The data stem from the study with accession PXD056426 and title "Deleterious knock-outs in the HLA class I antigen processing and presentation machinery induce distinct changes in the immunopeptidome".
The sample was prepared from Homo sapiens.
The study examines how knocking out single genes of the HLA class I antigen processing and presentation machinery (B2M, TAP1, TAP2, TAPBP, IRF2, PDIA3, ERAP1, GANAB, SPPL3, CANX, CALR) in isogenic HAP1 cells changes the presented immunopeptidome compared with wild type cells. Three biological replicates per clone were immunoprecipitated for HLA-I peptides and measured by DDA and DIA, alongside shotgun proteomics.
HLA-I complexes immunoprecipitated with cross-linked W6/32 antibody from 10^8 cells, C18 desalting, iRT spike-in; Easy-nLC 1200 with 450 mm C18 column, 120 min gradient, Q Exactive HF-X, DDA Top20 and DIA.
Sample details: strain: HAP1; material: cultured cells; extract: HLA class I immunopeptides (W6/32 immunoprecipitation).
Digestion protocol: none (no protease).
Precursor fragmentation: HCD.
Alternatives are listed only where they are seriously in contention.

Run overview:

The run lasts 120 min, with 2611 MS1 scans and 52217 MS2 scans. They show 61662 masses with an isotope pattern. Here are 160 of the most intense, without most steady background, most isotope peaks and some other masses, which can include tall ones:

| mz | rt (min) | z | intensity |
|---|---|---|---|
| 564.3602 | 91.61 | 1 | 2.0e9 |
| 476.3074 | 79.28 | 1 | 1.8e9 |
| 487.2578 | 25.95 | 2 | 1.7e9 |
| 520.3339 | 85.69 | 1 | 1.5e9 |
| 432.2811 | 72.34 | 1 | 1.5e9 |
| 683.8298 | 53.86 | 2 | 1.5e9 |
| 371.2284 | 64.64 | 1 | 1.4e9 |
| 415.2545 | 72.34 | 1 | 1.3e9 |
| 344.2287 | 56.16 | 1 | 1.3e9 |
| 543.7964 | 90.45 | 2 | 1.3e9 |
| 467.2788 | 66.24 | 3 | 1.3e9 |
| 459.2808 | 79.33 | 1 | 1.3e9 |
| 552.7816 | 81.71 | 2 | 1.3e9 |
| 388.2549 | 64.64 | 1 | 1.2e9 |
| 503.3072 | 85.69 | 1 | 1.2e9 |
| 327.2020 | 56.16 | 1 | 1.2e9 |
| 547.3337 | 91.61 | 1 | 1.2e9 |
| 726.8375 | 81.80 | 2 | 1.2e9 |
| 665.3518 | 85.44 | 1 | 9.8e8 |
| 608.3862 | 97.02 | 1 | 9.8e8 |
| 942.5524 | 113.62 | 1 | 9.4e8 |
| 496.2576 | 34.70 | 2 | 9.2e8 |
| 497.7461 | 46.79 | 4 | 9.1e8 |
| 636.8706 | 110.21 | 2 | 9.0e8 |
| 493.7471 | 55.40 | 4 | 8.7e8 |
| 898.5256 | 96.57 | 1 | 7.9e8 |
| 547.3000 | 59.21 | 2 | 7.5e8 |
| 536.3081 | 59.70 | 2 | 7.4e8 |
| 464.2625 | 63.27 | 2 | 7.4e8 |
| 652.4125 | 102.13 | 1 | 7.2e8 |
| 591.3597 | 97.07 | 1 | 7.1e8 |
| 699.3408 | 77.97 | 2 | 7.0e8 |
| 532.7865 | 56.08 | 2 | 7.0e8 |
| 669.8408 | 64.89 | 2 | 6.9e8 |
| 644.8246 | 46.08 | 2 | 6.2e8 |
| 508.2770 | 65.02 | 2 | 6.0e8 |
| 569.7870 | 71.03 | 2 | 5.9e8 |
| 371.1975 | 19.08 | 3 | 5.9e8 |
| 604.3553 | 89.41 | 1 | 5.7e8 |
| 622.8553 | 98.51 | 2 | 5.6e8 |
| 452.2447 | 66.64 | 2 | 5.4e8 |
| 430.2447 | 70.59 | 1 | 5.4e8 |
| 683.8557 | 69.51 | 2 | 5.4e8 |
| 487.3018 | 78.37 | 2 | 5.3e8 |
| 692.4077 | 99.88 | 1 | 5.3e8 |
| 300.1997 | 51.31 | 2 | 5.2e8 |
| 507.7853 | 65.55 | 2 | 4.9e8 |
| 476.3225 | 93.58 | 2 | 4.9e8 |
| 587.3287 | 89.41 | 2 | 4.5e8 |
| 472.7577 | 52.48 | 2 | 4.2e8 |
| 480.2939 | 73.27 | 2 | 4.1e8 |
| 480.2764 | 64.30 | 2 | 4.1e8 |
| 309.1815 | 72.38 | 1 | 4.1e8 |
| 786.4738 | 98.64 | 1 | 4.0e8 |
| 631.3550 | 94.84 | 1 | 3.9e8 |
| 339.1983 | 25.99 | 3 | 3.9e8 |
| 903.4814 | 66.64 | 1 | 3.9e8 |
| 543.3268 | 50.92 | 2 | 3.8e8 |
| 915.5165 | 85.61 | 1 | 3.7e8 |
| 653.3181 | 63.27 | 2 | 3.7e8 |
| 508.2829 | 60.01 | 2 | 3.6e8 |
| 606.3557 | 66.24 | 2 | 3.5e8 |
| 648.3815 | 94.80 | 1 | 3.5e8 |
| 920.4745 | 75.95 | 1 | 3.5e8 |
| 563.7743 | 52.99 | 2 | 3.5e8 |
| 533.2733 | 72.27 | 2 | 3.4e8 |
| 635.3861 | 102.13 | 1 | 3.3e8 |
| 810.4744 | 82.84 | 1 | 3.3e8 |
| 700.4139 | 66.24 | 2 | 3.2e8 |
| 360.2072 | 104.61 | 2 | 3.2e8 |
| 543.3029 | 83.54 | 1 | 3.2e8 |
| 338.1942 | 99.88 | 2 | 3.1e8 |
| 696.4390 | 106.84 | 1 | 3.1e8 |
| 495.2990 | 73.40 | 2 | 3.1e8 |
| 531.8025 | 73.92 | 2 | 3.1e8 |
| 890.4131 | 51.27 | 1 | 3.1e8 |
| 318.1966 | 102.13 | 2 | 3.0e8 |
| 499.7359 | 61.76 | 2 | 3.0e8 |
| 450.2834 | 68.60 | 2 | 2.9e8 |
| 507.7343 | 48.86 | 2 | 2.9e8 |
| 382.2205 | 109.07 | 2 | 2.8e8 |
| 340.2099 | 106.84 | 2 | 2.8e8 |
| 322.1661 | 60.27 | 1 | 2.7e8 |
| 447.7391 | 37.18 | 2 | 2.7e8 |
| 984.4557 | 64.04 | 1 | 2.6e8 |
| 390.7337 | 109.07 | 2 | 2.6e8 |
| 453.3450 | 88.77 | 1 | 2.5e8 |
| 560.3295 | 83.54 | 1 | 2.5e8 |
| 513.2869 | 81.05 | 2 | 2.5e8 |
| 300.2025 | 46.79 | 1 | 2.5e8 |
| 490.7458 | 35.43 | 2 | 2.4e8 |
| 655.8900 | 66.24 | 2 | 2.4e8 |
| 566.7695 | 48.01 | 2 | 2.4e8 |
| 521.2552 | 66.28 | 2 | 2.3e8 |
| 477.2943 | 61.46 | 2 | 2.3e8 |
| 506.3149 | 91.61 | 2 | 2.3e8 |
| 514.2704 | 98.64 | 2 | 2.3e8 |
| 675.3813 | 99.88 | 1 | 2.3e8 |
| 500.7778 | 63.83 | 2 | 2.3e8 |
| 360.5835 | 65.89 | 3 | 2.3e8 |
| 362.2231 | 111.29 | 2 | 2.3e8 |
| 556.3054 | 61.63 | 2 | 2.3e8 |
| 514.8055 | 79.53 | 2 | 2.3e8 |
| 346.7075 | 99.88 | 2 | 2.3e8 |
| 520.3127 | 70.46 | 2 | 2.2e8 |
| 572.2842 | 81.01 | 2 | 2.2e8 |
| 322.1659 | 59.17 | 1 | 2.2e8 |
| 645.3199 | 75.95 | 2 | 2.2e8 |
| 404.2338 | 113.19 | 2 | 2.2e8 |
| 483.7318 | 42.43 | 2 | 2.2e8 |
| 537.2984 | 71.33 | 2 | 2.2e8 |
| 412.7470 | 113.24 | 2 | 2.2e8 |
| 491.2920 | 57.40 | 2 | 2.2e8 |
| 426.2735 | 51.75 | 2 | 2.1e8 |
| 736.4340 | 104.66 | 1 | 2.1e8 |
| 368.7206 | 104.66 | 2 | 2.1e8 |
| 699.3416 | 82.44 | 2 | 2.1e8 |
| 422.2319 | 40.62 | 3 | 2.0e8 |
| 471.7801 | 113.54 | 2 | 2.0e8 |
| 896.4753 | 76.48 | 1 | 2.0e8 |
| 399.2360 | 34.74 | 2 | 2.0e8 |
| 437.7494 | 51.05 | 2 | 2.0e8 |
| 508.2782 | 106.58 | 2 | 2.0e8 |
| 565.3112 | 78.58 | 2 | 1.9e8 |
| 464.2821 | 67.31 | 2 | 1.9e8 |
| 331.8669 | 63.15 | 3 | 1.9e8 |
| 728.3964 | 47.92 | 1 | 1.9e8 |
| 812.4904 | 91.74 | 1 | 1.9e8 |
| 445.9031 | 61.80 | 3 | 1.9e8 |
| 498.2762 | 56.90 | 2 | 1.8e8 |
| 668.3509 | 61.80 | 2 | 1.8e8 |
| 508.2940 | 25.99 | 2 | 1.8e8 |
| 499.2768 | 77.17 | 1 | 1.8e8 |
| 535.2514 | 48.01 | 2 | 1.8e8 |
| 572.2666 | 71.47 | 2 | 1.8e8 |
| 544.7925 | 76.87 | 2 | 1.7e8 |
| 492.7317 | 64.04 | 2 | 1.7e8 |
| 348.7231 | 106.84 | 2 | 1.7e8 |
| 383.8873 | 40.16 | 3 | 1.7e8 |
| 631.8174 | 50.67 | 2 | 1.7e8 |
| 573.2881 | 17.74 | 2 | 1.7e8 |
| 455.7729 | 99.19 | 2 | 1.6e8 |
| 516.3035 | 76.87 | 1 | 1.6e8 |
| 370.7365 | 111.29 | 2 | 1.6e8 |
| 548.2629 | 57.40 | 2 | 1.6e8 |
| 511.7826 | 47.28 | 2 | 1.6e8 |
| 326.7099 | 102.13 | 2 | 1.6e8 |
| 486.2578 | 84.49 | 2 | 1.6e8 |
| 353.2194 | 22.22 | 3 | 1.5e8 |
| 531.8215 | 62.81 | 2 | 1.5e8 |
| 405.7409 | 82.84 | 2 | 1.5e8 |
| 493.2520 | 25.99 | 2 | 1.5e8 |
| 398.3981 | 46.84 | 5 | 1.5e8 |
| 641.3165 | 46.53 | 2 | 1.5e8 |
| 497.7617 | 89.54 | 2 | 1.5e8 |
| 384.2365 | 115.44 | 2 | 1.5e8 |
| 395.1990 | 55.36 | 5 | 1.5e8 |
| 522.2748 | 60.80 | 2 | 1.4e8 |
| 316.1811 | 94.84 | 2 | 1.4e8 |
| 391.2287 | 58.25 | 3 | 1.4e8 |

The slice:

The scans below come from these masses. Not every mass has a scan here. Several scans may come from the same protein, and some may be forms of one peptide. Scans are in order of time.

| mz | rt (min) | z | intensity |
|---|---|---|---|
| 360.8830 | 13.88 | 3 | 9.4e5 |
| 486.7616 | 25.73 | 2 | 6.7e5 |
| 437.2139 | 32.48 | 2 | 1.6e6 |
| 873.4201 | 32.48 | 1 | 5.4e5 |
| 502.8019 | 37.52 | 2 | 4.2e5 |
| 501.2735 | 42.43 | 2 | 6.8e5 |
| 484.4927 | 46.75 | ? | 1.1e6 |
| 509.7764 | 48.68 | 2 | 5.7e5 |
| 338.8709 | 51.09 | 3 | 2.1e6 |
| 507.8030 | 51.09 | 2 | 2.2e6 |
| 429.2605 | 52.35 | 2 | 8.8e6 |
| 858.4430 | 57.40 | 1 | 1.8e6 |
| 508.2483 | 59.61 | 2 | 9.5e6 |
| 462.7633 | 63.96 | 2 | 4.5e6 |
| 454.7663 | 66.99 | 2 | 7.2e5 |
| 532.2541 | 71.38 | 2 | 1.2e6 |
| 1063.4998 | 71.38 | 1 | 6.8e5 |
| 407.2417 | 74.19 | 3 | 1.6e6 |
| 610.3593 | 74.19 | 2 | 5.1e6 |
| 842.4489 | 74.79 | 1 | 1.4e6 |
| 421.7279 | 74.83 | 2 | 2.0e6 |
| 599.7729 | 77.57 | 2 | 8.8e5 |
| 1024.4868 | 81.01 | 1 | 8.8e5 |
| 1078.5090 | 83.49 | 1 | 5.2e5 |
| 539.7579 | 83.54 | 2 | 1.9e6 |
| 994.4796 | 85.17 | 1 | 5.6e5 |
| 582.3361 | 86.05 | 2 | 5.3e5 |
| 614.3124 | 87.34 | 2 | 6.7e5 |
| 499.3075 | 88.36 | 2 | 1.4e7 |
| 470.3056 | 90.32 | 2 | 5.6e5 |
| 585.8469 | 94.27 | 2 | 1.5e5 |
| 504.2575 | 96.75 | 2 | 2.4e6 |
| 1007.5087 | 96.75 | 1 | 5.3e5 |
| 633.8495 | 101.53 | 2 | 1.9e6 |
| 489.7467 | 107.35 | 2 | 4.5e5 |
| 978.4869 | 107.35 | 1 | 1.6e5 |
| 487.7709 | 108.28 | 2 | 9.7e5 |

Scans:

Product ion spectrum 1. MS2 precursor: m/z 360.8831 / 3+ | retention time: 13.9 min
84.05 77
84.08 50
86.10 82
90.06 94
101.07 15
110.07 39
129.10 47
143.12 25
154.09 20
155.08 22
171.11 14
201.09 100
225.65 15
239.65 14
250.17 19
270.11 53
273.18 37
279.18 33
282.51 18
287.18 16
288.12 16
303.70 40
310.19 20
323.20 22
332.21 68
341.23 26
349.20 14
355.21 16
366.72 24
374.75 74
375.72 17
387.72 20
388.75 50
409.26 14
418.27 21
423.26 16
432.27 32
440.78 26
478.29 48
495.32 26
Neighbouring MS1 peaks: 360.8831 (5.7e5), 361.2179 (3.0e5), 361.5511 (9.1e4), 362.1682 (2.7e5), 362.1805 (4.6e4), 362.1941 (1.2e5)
Likeliest peptide: RLAHKGISQA
Posterior probability: 99%
Assignments: immonium Q-NH3 = 84.05; immonium K-NH3 = 84.08; immonium L/I = 86.10; y1 = 90.06; immonium Q = 101.07; immonium H = 110.07; int(GI-CO) = 143.12; int(GI) = 171.11; y2-NH3 = 201.09; b4 2+ = 239.65; y3-NH3 = 288.12; b5 2+ = 303.70; b6-H2O 2+ = 323.20; b6 2+ = 332.21; b3 = 341.23; parent-NH3 3+ = 355.21; b7 2+ = 388.75; b8-H2O 2+ = 423.26; b8 2+ = 432.27; b4 = 478.29

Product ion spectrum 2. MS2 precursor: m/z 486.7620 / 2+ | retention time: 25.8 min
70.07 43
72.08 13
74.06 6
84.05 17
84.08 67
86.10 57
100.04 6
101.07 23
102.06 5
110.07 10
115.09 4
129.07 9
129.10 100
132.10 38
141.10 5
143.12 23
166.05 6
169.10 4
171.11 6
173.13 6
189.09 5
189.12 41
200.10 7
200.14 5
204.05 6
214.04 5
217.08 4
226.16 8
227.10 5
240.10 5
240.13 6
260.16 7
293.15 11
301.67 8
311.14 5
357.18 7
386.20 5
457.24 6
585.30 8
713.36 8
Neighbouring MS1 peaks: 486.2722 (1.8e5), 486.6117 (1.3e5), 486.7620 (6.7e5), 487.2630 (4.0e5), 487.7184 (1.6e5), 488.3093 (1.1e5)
Likeliest peptide: KEQAQQAGL
Posterior probability: 99%
Assignments: immonium E-H2O = 84.05; immonium K-NH3 = 84.08; immonium L/I = 86.10; immonium Q = 101.07; immonium E = 102.06; y1 = 132.10; y2-H2O = 171.11; y2 = 189.12; b2-H2O = 240.13; y3 = 260.16; b5 2+ = 293.15; b6 2+ = 357.18; b3 = 386.20; b4 = 457.24; b5 = 585.30; b6 = 713.36

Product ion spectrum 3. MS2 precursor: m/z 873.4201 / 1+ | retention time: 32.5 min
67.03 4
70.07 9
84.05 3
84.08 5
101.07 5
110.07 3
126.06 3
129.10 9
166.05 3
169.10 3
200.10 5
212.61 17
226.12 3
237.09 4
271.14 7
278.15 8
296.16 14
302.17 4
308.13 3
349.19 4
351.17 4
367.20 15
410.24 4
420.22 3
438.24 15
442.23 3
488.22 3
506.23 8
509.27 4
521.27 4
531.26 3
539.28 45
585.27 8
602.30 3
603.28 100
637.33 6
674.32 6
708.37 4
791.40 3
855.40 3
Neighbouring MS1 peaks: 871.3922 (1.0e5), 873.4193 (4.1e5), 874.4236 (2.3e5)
Likeliest peptide: QAAPPTAAM(ox)
Posterior probability: 98%
Assignments: immonium P = 70.07; immonium Q-NH3 = 84.05; a1 = 101.07; y1 = 166.05; int(AP) = 169.10; b2 = 200.10; y2 = 237.09; b3 = 271.14; int(PPT-H2O) = 278.15; int(PPT) = 296.16; y3 = 308.13; b4-NH3 = 351.17; int(APPT) = 367.20; int(PPTAA) = 438.24; y5-CH4SO = 442.23; y5-H2O = 488.22; y5 = 506.23; y6-CH4SO = 539.28; y6-H2O = 585.27; y6 = 603.28; b7 = 637.33; y7 = 674.32; b8 = 708.37; parent-H2O = 855.40

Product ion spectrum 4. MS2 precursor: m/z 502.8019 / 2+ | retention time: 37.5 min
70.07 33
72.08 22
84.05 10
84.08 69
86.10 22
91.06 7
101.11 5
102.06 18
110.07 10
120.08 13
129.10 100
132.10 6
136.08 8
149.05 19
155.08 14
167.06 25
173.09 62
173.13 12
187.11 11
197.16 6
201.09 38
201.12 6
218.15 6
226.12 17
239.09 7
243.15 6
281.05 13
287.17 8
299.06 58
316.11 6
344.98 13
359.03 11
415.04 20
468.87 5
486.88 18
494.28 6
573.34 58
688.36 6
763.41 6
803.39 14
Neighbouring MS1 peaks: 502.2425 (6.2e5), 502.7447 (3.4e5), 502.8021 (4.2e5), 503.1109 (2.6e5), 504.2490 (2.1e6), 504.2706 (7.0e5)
Likeliest peptide: KLFQGVNKA
Posterior probability: 80%
Not ruled out: KLM(ox)RKAEL (10%)
More than one peptide fits the precursor and some of the fragments.
Assignments for the leading candidate: immonium V = 72.08; immonium Q-NH3 = 84.05; immonium K-NH3 = 84.08; immonium L/I = 86.10; a1 = 101.11; immonium F = 120.08; y2-NH3 = 201.12; y2 = 218.15; parent-NH3 2+ = 494.28; y7 = 763.41
Probably co-isolated: AEDDPSRTL, charge 2, m/z 502.24; its peaks: y1 = 132.10; b2 = 201.09; b3 = 316.11; y5 = 573.34; y6 = 688.36; y7 = 803.39

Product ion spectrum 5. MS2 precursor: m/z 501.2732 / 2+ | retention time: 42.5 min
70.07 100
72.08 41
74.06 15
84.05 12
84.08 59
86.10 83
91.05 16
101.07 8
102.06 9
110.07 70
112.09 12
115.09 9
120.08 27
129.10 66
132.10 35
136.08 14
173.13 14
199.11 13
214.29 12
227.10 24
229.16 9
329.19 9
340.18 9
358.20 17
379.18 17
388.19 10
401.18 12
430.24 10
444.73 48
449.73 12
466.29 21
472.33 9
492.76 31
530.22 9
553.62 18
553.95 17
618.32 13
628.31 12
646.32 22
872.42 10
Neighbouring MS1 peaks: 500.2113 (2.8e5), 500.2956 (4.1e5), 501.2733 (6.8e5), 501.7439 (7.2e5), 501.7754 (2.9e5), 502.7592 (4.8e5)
Likeliest peptide: REDEARLL
Posterior probability: 95%
Assignments: immonium E-H2O = 84.05; immonium L/I = 86.10; immonium E = 102.06; immonium R-NH3 = 112.09; y1 = 132.10; b6 2+ = 379.18; b3 = 401.18; y4 = 472.33; parent-NH3 2+ = 492.76; b4 = 530.22

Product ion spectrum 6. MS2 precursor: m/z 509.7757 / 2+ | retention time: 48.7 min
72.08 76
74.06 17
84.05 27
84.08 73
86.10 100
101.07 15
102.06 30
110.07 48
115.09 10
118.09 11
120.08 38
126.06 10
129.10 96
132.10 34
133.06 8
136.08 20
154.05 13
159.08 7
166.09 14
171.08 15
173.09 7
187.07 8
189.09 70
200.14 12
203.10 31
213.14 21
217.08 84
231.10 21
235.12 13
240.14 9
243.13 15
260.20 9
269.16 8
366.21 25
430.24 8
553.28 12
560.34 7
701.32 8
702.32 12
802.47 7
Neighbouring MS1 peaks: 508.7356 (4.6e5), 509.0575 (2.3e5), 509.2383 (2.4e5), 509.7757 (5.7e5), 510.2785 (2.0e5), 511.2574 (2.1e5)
Likeliest peptide: SELETAQKL
Posterior probability: 98%
Assignments: immonium T = 74.06; immonium E-H2O = 84.05; immonium K-NH3 = 84.08; immonium L/I = 86.10; immonium Q = 101.07; immonium E = 102.06; y1 = 132.10; a2 = 189.09; b2 = 217.08; y2 = 260.20; y5 = 560.34; y7 = 802.47

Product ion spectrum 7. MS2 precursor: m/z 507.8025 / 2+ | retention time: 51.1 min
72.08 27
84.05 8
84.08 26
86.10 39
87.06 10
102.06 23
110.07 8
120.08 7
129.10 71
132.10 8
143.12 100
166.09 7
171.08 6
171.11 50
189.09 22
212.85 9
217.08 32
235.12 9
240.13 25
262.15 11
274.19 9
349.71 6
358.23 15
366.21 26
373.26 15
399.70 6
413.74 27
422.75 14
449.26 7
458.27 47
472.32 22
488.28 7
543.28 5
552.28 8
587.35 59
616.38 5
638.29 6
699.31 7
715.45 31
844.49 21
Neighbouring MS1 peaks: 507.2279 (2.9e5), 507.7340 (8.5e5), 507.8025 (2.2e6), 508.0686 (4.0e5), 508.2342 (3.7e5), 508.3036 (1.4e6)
Likeliest peptide: GLEKDVVRV
Posterior probability: 99%
Assignments: immonium V = 72.08; immonium E-H2O = 84.05; immonium K-NH3 = 84.08; immonium L/I = 86.10; immonium E = 102.06; a2 = 143.12; b2 = 171.11; y2 = 274.19; y6-NH3 2+ = 349.71; y6 2+ = 358.23; y3 = 373.26; y7-H2O 2+ = 413.74; y7 2+ = 422.75; b8 2+ = 449.26; y4 = 472.32; b5 = 543.28; y5 = 587.35; y6 = 715.45; y7 = 844.49

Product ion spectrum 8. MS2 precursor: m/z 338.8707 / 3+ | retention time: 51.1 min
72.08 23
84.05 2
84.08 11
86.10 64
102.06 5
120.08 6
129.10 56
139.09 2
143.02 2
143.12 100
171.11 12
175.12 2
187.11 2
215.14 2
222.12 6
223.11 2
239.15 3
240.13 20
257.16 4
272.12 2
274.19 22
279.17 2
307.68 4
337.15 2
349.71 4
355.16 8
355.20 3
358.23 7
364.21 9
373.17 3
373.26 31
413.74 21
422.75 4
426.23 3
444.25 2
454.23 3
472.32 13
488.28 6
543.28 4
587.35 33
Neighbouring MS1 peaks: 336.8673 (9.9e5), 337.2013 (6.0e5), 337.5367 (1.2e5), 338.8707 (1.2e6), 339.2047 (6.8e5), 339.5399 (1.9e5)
The same neutral mass as scan 7, at another charge and at about the same time. The peaks in common include scan 7's b2, b5, y2, y3, y4, y5, y6 2+ and y7 2+.
Likeliest peptide: GLEKDVVRV
Posterior probability: 99%
Assignments: immonium V = 72.08; immonium E-H2O = 84.05; immonium K-NH3 = 84.08; immonium L/I = 86.10; immonium E = 102.06; a2 = 143.12; b2 = 171.11; y2-NH3 = 257.16; y2 = 274.19; y6-NH3 2+ = 349.71; int(EKD-H2O) = 355.16; y6 2+ = 358.23; int(EKD) = 373.17; y3 = 373.26; y7-H2O 2+ = 413.74; y7 2+ = 422.75; y4 = 472.32; b5 = 543.28; y5 = 587.35

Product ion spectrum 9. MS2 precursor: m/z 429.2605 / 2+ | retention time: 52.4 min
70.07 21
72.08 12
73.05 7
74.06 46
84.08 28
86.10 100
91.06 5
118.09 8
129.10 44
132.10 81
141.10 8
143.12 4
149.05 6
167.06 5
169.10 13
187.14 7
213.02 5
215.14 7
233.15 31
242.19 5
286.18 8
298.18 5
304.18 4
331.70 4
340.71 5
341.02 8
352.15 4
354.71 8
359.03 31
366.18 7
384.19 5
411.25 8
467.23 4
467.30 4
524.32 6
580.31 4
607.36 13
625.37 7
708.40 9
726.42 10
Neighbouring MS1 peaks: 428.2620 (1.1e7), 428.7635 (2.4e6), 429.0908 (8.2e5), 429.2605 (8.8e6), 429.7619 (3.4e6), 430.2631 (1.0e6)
Likeliest peptide: KLGPAGTTI
Posterior probability: 99%
Assignments: immonium P = 70.07; immonium T = 74.06; immonium K-NH3 = 84.08; immonium L/I = 86.10; y1 = 132.10; int(PA-CO) = 141.10; int(PA) = 169.10; y2-H2O = 215.14; y2 = 233.15; b2 = 242.19; b7-H2O 2+ = 304.18; b8-H2O 2+ = 354.71; b5 = 467.30; b6 = 524.32; b7-H2O = 607.36; b7 = 625.37; b8-H2O = 708.40; b8 = 726.42

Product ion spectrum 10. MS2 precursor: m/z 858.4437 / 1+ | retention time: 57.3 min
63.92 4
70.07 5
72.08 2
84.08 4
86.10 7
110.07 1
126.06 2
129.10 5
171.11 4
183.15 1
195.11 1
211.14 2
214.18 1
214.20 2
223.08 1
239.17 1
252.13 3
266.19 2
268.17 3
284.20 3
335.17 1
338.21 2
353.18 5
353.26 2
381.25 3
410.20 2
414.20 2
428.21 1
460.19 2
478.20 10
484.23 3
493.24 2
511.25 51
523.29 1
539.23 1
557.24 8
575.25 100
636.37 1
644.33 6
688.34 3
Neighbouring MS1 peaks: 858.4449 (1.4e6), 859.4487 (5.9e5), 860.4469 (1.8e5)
Likeliest peptide: AVIPPGTGM(ox)
Posterior probability: 90%
Not ruled out: VALPPSSGM (5%)
More than one peptide fits the precursor and some of the fragments.
Assignments for the leading candidate: immonium P = 70.07; immonium V = 72.08; immonium L/I = 86.10; b2 = 171.11; int(IP-CO) = 183.15; int(PP) = 195.11; int(IP) = 211.14; y2 = 223.08; int(PPG) = 252.13; b3 = 284.20; int(PPGT) = 353.18; a4 = 353.26; b4 = 381.25; int(PPGTG) = 410.20; y5-CH4SO = 414.20; y5-H2O = 460.19; y5 = 478.20; y6-CH4SO = 511.25; y6-H2O = 557.24; y6 = 575.25; b7 = 636.37; y7 = 688.34

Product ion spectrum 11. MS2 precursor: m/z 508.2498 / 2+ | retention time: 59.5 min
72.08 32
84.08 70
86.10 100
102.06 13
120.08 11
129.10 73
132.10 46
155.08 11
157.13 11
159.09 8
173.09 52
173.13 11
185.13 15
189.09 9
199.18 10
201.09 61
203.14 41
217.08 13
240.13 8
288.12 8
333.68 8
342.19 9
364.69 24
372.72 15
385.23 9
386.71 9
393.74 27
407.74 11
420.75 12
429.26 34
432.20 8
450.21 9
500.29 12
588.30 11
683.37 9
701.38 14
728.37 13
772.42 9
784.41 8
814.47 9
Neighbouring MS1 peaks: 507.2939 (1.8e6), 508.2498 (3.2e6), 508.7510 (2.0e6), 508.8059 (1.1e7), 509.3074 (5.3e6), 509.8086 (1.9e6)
Likeliest peptide: AESPAGHSFL
Posterior probability: 90%
Assignments: immonium L/I = 86.10; immonium E = 102.06; immonium F = 120.08; y1 = 132.10; a2 = 173.09; b2 = 201.09; b3 = 288.12; y7 2+ = 364.69; int(PAGHS) = 450.21; y7 = 728.37

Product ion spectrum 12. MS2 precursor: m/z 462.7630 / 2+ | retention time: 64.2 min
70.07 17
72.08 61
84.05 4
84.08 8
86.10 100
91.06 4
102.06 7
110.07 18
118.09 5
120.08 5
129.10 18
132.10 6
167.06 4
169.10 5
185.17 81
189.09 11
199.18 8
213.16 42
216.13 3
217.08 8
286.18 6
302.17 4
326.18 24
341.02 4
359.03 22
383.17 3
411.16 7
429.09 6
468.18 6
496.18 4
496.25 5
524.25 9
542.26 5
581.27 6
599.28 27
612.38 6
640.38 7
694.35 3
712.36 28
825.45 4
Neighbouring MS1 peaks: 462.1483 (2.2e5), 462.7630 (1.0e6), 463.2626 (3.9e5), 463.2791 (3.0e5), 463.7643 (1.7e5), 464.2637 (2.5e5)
Likeliest peptide: VLIGSEHGL
Posterior probability: 99%
Assignments: immonium V = 72.08; immonium E-H2O = 84.05; immonium L/I = 86.10; immonium E = 102.06; immonium H = 110.07; y1 = 132.10; a2 = 185.17; int(SE-CO) = 189.09; b2 = 213.16; int(SE) = 217.08; y3 = 326.18; int(GSEH) = 411.16; y5-H2O = 524.25; y5 = 542.26; y6-H2O = 581.27; y6 = 599.28; y7-H2O = 694.35; y7 = 712.36; y8 = 825.45

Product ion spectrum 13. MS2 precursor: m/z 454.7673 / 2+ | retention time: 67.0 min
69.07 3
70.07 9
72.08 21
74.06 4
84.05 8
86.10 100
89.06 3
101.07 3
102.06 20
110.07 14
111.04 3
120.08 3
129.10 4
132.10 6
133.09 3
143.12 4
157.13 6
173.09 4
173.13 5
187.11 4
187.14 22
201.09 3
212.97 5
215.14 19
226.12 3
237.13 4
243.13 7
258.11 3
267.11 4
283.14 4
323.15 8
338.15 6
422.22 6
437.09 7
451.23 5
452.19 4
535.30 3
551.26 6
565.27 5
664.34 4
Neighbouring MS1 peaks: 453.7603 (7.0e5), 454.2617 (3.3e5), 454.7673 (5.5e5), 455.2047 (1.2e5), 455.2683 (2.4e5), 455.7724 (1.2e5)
Likeliest peptide: IENAHVLL
Posterior probability: 90%
Assignments: immonium V = 72.08; immonium E-H2O = 84.05; immonium L/I = 86.10; immonium E = 102.06; immonium H = 110.07; y1 = 132.10; a2 = 215.14; int(HV) = 237.13; b2 = 243.13; b5 2+ = 283.14; int(NAH) = 323.15; int(NAHV) = 422.22; int(ENAH) = 452.19; b5 = 565.27; b6 = 664.34

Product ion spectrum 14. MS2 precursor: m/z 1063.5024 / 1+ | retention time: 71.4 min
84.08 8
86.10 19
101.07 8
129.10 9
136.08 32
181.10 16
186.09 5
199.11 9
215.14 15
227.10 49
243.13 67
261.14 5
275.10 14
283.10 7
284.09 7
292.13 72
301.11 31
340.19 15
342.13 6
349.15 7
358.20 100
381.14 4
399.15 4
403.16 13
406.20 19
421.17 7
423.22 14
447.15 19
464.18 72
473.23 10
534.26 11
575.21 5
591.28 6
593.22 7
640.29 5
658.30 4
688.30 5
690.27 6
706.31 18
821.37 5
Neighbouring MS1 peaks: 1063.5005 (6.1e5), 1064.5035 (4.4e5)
Likeliest peptide: IEYQGDPEL
Posterior probability: 99%
Assignments: immonium L/I = 86.10; immonium Q = 101.07; immonium Y = 136.08; int(QG) = 186.09; int(PE-CO) = 199.11; a2 = 215.14; int(PE) = 227.10; b2 = 243.13; y2 = 261.14; int(YQ) = 292.13; int(QGD) = 301.11; y3-H2O = 340.19; int(DPE) = 342.13; int(YQG) = 349.15; y3 = 358.20; int(GDPE) = 399.15; int(EYQ-H2O) = 403.16; b3 = 406.20; int(EYQ) = 421.17; int(YQGD) = 464.18; y4 = 473.23; b4 = 534.26; b5 = 591.28; y6-H2O = 640.29; y6 = 658.30; b6-H2O = 688.30; b6 = 706.31; y7 = 821.37

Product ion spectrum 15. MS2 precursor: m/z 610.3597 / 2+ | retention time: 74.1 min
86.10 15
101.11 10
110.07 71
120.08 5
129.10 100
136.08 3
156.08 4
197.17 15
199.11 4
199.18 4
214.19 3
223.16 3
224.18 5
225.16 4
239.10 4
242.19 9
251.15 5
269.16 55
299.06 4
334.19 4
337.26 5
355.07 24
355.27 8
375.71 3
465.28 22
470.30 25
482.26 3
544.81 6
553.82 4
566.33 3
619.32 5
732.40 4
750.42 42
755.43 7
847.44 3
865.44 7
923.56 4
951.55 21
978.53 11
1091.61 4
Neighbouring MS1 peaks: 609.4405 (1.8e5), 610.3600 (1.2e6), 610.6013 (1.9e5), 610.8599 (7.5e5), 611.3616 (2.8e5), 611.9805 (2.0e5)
Likeliest peptide: KLLDPSTPVHI
Posterior probability: 99%
Assignments: immonium L/I = 86.10; a1 = 101.11; immonium H = 110.07; int(TP) = 199.11; a2 = 214.19; b2-H2O = 224.18; b2-NH3 = 225.16; b2 = 242.19; y2-H2O = 251.15; y2 = 269.16; int(PVH) = 334.19; b3-H2O = 337.26; b3 = 355.27; y7 2+ = 375.71; y4 = 465.28; b4 = 470.30; int(PSTPV) = 482.26; b10 2+ = 544.81; y5 = 566.33; int(PSTPVH) = 619.32; y7-H2O = 732.40; y7 = 750.42; b7 = 755.43; y8-H2O = 847.44; y8 = 865.44; a9 = 923.56; b9 = 951.55; y9 = 978.53; y10 = 1091.61

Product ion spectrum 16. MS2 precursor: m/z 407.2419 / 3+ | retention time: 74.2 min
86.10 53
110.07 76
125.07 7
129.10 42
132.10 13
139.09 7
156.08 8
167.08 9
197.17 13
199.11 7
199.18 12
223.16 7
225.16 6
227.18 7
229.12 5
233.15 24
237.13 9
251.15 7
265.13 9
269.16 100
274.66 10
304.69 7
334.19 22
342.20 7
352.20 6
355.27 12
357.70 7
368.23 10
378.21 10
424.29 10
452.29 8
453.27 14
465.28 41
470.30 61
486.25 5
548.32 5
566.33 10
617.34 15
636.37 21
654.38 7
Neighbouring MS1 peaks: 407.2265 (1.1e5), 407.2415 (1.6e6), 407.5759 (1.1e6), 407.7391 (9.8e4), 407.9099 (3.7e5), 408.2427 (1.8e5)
Same neutral mass as scan 15, in a different charge state and at about the same time. Shared peaks include scan 15's b3, b4, y2, y4 and y5.
Likeliest peptide: KLLDPSTPVHI
Posterior probability: 99%
Assignments: immonium L/I = 86.10; immonium H = 110.07; y1 = 132.10; int(TP) = 199.11; int(LL-CO) = 199.18; b2-NH3 = 225.16; int(LL) = 227.18; int(LD) = 229.12; y4 2+ = 233.15; int(VH) = 237.13; y2-H2O = 251.15; y2 = 269.16; y5-H2O 2+ = 274.66; int(PVH) = 334.19; int(LLD) = 342.20; b3 = 355.27; y3 = 368.23; b4-H2O = 452.29; b4-NH3 = 453.27; y4 = 465.28; b4 = 470.30; y5-H2O = 548.32; y5 = 566.33; b6-H2O = 636.37; b6 = 654.38

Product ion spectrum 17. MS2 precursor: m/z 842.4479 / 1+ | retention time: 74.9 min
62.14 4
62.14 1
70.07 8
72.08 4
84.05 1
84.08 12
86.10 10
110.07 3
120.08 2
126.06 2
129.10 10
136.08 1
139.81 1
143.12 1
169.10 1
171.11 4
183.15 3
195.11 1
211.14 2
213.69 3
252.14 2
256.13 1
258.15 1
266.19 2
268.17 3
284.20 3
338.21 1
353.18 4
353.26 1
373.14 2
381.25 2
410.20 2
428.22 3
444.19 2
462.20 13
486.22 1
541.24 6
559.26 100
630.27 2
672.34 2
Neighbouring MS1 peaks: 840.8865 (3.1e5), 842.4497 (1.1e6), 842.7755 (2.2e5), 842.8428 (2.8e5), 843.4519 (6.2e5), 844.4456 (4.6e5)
Relative to scan 10, the neutral mass is about 16.00 Da lighter. Shared peaks include that scan's b2, b3 and b4. Shifted by that mass: that scan's y5 to 462.20, y6 to 559.26, y7 to 672.34.
Likeliest peptide: AVIPPGTGM
Posterior probability: 90%
Assignments: immonium P = 70.07; immonium V = 72.08; immonium L/I = 86.10; a2 = 143.12; b2 = 171.11; int(IP-CO) = 183.15; int(PP) = 195.11; int(IP) = 211.14; int(PPG) = 252.14; int(PGT) = 256.13; b3 = 284.20; int(PPGT) = 353.18; a4 = 353.26; b4 = 381.25; int(PPGTG) = 410.20; y5-H2O = 444.19; y5 = 462.20; y6-H2O = 541.24; y6 = 559.26; y7 = 672.34

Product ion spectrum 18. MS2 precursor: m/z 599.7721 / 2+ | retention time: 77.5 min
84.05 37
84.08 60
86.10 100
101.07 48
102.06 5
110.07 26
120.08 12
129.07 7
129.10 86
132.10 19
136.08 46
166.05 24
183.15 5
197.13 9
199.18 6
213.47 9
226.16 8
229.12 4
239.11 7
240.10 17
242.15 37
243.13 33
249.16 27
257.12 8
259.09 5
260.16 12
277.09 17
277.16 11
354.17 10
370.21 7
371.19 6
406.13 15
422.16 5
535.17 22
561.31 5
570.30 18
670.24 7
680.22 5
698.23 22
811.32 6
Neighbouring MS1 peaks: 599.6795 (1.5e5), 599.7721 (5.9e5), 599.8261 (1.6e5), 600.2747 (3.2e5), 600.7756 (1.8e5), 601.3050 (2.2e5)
Likeliest peptide: M(ox)EEEYIQQL
Posterior probability: 99%
Assignments: immonium E-H2O = 84.05; immonium L/I = 86.10; immonium Q = 101.07; immonium E = 102.06; y1 = 132.10; immonium Y = 136.08; y2-H2O = 242.15; y2-NH3 = 243.13; y2 = 260.16; b2 = 277.09; y3-H2O = 370.21; y3-NH3 = 371.19; b3 = 406.13; int(EEY) = 422.16; b4 = 535.17; a5 = 670.24; b5-H2O = 680.22; b5 = 698.23; b6 = 811.32

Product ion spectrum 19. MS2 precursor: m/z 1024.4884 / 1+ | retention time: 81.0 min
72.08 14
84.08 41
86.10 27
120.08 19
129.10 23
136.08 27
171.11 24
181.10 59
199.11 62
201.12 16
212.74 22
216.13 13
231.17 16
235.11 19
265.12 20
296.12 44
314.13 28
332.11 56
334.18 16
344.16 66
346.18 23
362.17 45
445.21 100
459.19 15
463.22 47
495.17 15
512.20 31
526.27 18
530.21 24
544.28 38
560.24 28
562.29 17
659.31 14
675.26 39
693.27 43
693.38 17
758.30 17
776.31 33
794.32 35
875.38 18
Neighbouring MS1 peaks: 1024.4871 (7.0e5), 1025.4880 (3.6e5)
Likeliest peptide: SEDPTYTVL
Posterior probability: 99%
Assignments: immonium V = 72.08; immonium L/I = 86.10; immonium Y = 136.08; y2 = 231.17; int(DPT-H2O) = 296.12; int(DPT) = 314.13; b3 = 332.11; int(PTY-H2O) = 344.16; int(PTY) = 362.17; int(PTYT) = 463.22; b5-H2O = 512.20; b5 = 530.21; int(PTYTV) = 562.29; b6-H2O = 675.26; b6 = 693.27; y6 = 693.38; b7-H2O = 776.31; b7 = 794.32; b8-H2O = 875.38

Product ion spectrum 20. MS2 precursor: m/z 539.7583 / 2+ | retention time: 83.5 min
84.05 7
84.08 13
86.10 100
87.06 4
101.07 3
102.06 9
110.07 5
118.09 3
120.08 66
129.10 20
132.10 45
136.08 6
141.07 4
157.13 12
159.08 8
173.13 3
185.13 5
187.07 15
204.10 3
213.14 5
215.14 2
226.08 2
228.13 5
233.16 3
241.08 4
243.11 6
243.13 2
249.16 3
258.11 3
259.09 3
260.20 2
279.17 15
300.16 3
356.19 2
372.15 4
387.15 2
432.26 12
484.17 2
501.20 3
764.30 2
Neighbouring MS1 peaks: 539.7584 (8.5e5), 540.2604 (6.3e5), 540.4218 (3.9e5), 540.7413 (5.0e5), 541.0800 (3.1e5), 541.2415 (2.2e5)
Likeliest peptide: GEINQEEFI
Posterior probability: 90%
Assignments: immonium E-H2O = 84.05; immonium L/I = 86.10; immonium N = 87.06; immonium Q = 101.07; immonium E = 102.06; immonium F = 120.08; y1 = 132.10; a2 = 159.08; b2 = 187.07; int(EI-CO) = 215.14; int(IN) = 228.13; int(EE-H2O) = 241.08; int(NQ) = 243.11; int(EI) = 243.13; int(QE) = 258.11; int(EE) = 259.09; y2 = 279.17; b3 = 300.16; int(INQ) = 356.19; int(NQE) = 372.15; int(QEE) = 387.15; int(NQEE) = 501.20

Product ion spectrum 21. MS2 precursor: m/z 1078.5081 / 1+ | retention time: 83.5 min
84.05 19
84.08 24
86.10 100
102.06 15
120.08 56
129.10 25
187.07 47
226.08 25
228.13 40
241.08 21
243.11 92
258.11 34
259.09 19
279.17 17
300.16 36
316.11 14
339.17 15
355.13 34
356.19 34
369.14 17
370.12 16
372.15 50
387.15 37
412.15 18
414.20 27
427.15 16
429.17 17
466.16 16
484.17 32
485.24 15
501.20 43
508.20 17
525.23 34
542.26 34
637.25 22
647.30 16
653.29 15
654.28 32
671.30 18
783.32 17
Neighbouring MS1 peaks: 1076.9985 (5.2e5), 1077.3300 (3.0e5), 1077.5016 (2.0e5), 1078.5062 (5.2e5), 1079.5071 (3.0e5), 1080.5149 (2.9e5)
The same neutral mass as scan 20, at another charge and at about the same time. Shared peaks include that scan's b2, b3 and y2.
Likeliest peptide: GEINQEEFI
Posterior probability: 99%
Assignments: immonium E-H2O = 84.05; immonium L/I = 86.10; immonium E = 102.06; immonium F = 120.08; b2 = 187.07; y2 = 279.17; b3 = 300.16; int(INQ) = 356.19; int(QEE-H2O) = 369.14; int(NQE) = 372.15; int(QEE) = 387.15; b4 = 414.20; int(EINQ) = 485.24; int(NQEE) = 501.20; b5-NH3 = 525.23; b5 = 542.26; y5-H2O = 647.30; b6-H2O = 653.29; b6-NH3 = 654.28; b6 = 671.30; b7-NH3 = 783.32

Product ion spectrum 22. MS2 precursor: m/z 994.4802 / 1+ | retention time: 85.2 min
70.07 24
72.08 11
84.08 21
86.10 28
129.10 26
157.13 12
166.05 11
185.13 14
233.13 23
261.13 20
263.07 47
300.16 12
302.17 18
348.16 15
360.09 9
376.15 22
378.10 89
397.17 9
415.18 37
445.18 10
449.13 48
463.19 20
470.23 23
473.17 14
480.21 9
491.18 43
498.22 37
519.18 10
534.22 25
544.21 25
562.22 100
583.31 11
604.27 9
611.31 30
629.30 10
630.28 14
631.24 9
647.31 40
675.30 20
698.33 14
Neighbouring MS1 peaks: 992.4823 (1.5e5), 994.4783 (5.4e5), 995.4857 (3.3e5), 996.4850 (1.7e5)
Likeliest peptide: ALDDM(ox)ISTL
Posterior probability: 99%
Assignments: immonium L/I = 86.10; a2 = 157.13; b2 = 185.13; b3 = 300.16; int(M(ox)IS) = 348.16; int(DM(ox)I) = 376.15; int(DDM(ox)) = 378.10; b4-H2O = 397.17; b4 = 415.18; int(DM(ox)IS) = 463.19; int(LDDM(ox)) = 491.18; b5-CH4SO = 498.22; a5 = 534.22; b5-H2O = 544.21; b5 = 562.22; b6-CH4SO = 611.31; a6 = 647.31; b6 = 675.30; b7-CH4SO = 698.33

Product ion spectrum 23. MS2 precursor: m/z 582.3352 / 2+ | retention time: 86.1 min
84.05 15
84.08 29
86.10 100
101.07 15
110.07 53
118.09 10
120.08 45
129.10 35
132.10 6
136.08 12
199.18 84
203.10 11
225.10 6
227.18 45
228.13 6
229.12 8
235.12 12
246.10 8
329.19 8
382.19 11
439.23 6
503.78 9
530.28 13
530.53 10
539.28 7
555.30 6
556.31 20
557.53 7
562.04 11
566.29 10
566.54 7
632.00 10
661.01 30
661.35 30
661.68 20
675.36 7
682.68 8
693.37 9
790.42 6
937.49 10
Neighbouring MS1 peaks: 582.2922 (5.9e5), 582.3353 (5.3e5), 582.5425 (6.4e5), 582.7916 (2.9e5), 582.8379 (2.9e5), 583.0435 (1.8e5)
Likeliest peptide: LLFPHPVNQV
Posterior probability: 99%
Assignments: immonium Q-NH3 = 84.05; immonium L/I = 86.10; immonium Q = 101.07; immonium H = 110.07; y1 = 118.09; immonium F = 120.08; a2 = 199.18; b2 = 227.18; y2-H2O = 228.13; y2-NH3 = 229.12; int(PH) = 235.12; int(FPH) = 382.19; int(PVNQ) = 439.23; y5-NH3 = 539.28; y5 = 556.31; y6 = 693.37; y7 = 790.42; y8 = 937.49

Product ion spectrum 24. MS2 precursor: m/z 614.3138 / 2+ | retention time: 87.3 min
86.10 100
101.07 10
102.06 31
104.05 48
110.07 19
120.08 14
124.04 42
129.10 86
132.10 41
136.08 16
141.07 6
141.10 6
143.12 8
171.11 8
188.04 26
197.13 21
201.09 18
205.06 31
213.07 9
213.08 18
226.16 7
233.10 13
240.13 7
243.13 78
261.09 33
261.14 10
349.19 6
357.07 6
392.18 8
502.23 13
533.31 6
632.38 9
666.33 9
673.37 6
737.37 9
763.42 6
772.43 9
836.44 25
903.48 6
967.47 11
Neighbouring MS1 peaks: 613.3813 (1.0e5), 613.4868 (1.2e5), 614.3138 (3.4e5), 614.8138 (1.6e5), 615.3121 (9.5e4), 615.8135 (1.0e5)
Likeliest peptide: GM(ox)YGKIAVMEL
Posterior probability: 99%
Assignments: immonium L/I = 86.10; immonium E = 102.06; immonium M = 104.05; y1 = 132.10; immonium Y = 136.08; b2-CH4SO = 141.07; int(AV-CO) = 143.12; int(AV) = 171.11; b2 = 205.06; int(ME-CO) = 233.10; y2-H2O = 243.13; int(ME) = 261.09; y2 = 261.14; int(YGK) = 349.19; y3 = 392.18; b6 = 666.33; b7-CH4SO = 673.37; b7 = 737.37; b8-CH4SO = 772.43; b8 = 836.44; b9-CH4SO = 903.48; b9 = 967.47

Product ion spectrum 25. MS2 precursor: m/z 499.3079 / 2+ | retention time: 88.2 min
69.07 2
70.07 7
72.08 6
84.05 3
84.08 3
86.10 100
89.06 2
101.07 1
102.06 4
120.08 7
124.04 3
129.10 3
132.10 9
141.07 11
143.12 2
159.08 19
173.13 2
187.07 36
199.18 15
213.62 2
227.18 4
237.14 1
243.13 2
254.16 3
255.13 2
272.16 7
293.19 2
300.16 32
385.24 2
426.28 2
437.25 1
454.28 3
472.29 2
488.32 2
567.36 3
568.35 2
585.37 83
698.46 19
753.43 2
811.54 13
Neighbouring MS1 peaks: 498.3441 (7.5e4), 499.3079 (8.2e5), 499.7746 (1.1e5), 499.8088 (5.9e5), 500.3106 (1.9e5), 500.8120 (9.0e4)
Likeliest peptide: GEIIPRSIL
Posterior probability: 99%
Assignments: immonium P = 70.07; immonium E-H2O = 84.05; immonium L/I = 86.10; immonium E = 102.06; y1 = 132.10; a2 = 159.08; b2 = 187.07; y2-H2O = 227.18; int(EI) = 243.13; int(PR) = 254.16; a3 = 272.16; y5 2+ = 293.19; b3 = 300.16; int(IPRS) = 454.28; y4 = 488.32; y5-H2O = 567.36; y5-NH3 = 568.35; y5 = 585.37; y6 = 698.46; b7 = 753.43; y7 = 811.54

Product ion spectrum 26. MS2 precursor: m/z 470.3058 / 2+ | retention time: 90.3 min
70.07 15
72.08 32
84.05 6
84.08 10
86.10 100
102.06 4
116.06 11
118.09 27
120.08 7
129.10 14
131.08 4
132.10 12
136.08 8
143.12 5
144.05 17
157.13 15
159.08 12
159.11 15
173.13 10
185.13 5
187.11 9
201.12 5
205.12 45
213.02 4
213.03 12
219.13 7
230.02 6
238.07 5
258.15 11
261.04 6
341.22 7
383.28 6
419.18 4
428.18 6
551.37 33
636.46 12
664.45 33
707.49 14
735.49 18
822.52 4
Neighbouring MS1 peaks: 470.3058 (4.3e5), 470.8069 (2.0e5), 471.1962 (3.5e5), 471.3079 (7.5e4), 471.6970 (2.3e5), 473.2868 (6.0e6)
Likeliest peptide: RLLPALASV
Posterior probability: 99%
Assignments: immonium P = 70.07; immonium V = 72.08; immonium L/I = 86.10; y1 = 118.09; int(AS-CO) = 131.08; int(AL-CO) = 157.13; int(AS) = 159.08; int(AL) = 185.13; y2-H2O = 187.11; y2 = 205.12; y3-H2O = 258.15; b3 = 383.28; b5 = 551.37; a6 = 636.46; b6 = 664.45; a7 = 707.49; b7 = 735.49; b8 = 822.52

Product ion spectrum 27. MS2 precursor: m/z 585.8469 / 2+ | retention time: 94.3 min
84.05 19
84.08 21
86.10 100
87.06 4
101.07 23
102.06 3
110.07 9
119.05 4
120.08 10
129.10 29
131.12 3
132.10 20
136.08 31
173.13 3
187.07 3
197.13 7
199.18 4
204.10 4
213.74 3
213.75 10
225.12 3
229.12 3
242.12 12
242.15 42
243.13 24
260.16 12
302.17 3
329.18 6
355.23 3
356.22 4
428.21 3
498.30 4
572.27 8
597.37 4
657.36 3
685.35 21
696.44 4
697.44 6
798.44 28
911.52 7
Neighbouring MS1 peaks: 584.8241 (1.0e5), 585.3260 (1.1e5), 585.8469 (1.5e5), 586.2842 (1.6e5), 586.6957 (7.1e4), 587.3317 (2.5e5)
Likeliest peptide: KEAQDIILQL
Posterior probability: 90%
Assignments: immonium E-H2O = 84.05; immonium K-NH3 = 84.08; immonium L/I = 86.10; immonium Q = 101.07; immonium E = 102.06; y1 = 132.10; int(DI) = 229.12; y2-H2O = 242.15; y2-NH3 = 243.13; y2 = 260.16; b3 = 329.18; y3-H2O = 355.23; y3-NH3 = 356.22; int(AQDI) = 428.21; b5 = 572.27; a6 = 657.36; b6 = 685.35; b7 = 798.44; b8 = 911.52

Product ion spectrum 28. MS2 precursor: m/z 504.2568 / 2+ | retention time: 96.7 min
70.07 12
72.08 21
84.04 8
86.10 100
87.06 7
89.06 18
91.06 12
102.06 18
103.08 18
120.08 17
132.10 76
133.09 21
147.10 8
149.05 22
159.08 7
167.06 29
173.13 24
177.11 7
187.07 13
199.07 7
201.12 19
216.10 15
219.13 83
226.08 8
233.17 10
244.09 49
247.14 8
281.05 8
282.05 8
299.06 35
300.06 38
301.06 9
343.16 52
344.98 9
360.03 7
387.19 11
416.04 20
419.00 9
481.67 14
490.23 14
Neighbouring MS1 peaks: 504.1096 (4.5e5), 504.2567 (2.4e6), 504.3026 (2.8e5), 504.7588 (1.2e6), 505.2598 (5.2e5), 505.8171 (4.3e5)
Likeliest peptide: NEVFIGESL
Posterior probability: 99%
Assignments: immonium V = 72.08; immonium E-H2O = 84.04; immonium L/I = 86.10; a1 = 87.06; immonium E = 102.06; immonium F = 120.08; y1 = 132.10; int(GE-CO) = 159.08; int(GE) = 187.07; y2-H2O = 201.12; a2 = 216.10; y2 = 219.13; b2-H2O = 226.08; b2 = 244.09; int(VF) = 247.14; b3 = 343.16; y4-H2O = 387.19; b4 = 490.23

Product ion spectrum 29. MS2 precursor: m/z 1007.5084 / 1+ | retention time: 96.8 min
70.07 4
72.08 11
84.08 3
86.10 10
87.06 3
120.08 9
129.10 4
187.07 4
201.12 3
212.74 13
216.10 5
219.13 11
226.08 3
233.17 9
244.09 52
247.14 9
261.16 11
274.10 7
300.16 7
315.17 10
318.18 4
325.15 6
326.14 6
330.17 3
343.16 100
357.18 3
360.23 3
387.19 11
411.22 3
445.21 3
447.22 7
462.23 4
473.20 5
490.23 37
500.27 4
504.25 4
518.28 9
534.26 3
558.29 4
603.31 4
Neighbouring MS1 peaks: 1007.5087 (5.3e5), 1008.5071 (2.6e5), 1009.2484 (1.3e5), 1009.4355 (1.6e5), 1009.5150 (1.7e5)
Same neutral mass as scan 28, at another charge and at about the same time. Shared peaks include scan 28's b2, b3, b4 and y2.
Likeliest peptide: NEVFIGESL
Posterior probability: 99%
Assignments: immonium V = 72.08; immonium L/I = 86.10; a1 = 87.06; immonium F = 120.08; int(GE) = 187.07; y2-H2O = 201.12; a2 = 216.10; y2 = 219.13; int(FI-CO) = 233.17; b2 = 244.09; int(VF) = 247.14; int(FI) = 261.16; int(GES) = 274.10; int(IGE) = 300.16; a3 = 315.17; int(FIG) = 318.18; y3-H2O = 330.17; b3 = 343.16; int(VFI) = 360.23; y4-H2O = 387.19; int(FIGE) = 447.22; a4 = 462.23; b4-NH3 = 473.20; b4 = 490.23; y5-H2O = 500.27; y5 = 518.28; b5 = 603.31

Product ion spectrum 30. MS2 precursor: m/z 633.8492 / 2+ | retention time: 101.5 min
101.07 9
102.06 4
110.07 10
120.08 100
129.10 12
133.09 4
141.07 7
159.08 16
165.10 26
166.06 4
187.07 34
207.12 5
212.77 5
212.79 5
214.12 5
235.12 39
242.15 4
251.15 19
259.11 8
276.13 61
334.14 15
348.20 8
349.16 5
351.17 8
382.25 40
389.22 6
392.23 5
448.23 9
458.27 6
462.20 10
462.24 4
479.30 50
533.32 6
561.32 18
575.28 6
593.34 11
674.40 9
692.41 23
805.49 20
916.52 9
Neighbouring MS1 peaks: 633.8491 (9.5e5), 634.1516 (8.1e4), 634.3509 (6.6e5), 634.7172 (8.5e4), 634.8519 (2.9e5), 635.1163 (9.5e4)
Likeliest peptide: GEFQIVNPHLL
Posterior probability: 99%
Assignments: immonium Q = 101.07; immonium E = 102.06; immonium H = 110.07; immonium F = 120.08; a2 = 159.08; b2 = 187.07; int(PH-CO) = 207.12; int(VN) = 214.12; int(PH) = 235.12; int(QI) = 242.15; int(HL) = 251.15; int(FQ) = 276.13; b3 = 334.14; int(PHL) = 348.20; int(NPH) = 349.16; y3 = 382.25; int(FQI) = 389.22; int(VNPH) = 448.23; b4 = 462.20; y4 = 479.30; b5 = 575.28; y5 = 593.34; y6 = 692.41; y7 = 805.49; y8-NH3 = 916.52

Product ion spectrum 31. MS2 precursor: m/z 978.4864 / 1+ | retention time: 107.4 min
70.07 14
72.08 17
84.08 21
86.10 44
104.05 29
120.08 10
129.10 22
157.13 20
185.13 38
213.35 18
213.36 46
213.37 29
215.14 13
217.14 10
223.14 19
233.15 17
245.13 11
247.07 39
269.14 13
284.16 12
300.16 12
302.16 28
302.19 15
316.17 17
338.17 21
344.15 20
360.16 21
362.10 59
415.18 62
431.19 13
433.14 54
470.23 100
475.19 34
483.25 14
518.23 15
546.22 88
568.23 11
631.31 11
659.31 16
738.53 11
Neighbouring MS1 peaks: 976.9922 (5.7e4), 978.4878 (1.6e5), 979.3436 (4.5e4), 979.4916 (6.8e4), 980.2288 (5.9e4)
Against scan 22, the neutral mass is about 15.99 Da lighter. Shared peaks include that scan's b2, b3 and b4. Shifted by that mass: scan 22's b5 to 546.22, b6 to 659.31.
Likeliest peptide: ALDDMISTL
Posterior probability: 99%
Assignments: immonium L/I = 86.10; immonium M = 104.05; a2 = 157.13; b2 = 185.13; y2-H2O = 215.14; y2 = 233.15; b3 = 300.16; int(LDD) = 344.15; int(DMI) = 360.16; int(DDM) = 362.10; b4 = 415.18; int(LDDM) = 475.19; a5 = 518.23; b5 = 546.22; a6 = 631.31; b6 = 659.31

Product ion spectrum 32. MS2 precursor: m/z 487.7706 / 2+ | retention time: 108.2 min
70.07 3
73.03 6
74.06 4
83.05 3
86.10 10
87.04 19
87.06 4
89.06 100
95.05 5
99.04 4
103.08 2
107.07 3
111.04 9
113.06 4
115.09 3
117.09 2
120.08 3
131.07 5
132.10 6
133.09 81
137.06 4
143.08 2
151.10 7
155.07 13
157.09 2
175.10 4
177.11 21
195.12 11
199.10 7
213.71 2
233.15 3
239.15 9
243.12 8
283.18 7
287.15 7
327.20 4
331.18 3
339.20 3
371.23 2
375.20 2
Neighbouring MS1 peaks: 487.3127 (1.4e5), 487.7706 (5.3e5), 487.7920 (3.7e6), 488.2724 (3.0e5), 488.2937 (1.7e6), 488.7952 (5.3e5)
Likeliest peptide: no peptide assigned

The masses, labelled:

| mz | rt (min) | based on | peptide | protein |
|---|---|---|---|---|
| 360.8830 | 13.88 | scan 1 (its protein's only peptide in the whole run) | RLAHKGISQA | DAGLB (rests on one peptide) |
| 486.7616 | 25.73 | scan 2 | KEQAQQAGL | ELP1 |
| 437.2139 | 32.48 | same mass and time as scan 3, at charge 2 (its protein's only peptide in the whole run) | QAAPPTAAM(ox) | NKX2-1 (rests on one peptide) |
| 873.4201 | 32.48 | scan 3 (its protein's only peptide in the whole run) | QAAPPTAAM(ox) | NKX2-1 (rests on one peptide) |
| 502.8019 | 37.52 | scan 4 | KLFQGVNKA (uncertain) | GIGYF2, if the peptide is right |
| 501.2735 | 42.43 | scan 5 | REDEARLL | NHERF2 |
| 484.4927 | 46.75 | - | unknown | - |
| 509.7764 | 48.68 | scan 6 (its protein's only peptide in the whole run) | SELETAQKL | AK8 (rests on one peptide) |
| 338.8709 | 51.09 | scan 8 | GLEKDVVRV | POU5F1 (or a close relative) |
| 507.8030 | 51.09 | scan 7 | GLEKDVVRV | POU5F1 (or a close relative) |
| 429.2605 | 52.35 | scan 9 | KLGPAGTTI | EDRF1 |
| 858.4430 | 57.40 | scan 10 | AVIPPGTGM(ox) | IREB2 |
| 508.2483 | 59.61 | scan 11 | AESPAGHSFL | SMPD4 |
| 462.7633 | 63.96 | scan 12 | VLIGSEHGL | ELP1 |
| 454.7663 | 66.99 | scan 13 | IENAHVLL | IREB2 |
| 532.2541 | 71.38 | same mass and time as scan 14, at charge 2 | IEYQGDPEL | SMPD4 |
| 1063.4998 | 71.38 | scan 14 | IEYQGDPEL | SMPD4 |
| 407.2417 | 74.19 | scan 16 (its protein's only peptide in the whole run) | KLLDPSTPVHI | DCAF16 (rests on one peptide) |
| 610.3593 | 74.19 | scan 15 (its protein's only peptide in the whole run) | KLLDPSTPVHI | DCAF16 (rests on one peptide) |
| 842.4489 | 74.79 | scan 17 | AVIPPGTGM | IREB2 |
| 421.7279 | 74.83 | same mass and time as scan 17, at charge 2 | AVIPPGTGM | IREB2 |
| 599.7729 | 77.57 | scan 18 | M(ox)EEEYIQQL | CCT3 |
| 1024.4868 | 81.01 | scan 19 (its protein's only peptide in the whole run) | SEDPTYTVL | FAM43A (rests on one peptide) |
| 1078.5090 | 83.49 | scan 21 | GEINQEEFI | CETN3 |
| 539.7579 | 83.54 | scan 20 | GEINQEEFI | CETN3 |
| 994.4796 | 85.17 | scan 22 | ALDDM(ox)ISTL | CCT3 |
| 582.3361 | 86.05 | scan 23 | LLFPHPVNQV | ELP1 |
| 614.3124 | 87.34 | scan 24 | GM(ox)YGKIAVMEL | DDB1 |
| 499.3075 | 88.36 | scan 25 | GEIIPRSIL | DDB1 |
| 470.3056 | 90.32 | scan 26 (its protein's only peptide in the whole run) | RLLPALASV | ACY1 (rests on one peptide) |
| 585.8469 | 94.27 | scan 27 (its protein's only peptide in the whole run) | KEAQDIILQL | SGO1 (rests on one peptide) |
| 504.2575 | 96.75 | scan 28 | NEVFIGESL | NADK2 |
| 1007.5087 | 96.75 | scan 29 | NEVFIGESL | NADK2 |
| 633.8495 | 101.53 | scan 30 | GEFQIVNPHLL | RRM1 |
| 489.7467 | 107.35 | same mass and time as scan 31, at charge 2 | ALDDMISTL | CCT3 |
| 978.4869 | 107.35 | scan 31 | ALDDMISTL | CCT3 |
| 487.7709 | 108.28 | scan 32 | unknown | - |

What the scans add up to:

- Scans 2, 12 and 23: 3 peptides of Elongator complex protein 1 (ELP1, O95163). These scans cover residues 33-41, 418-427 and 1145-1153 of its 1332 residues.
- Scans 10, 13 and 17: 2 peptides of Iron-responsive element-binding protein 2 (IREB2, P48200). These scans cover residues 243-251 and 737-744 of its 963 residues.
- Scans 11 and 14: 2 peptides of Sphingomyelin phosphodiesterase 4 (SMPD4, Q9NXE4). These scans cover residues 615-624 and 724-732 of its 866 residues.
- Scans 18, 22 and 31: 2 peptides of T-complex protein 1 subunit gamma (CCT3, P49368). These scans cover residues 129-137 and 270-278 of its 545 residues.
- Scans 24 and 25: 2 peptides of DNA damage-binding protein 1 (DDB1, Q16531). These scans cover residues 56-66 and 584-592 of its 1140 residues.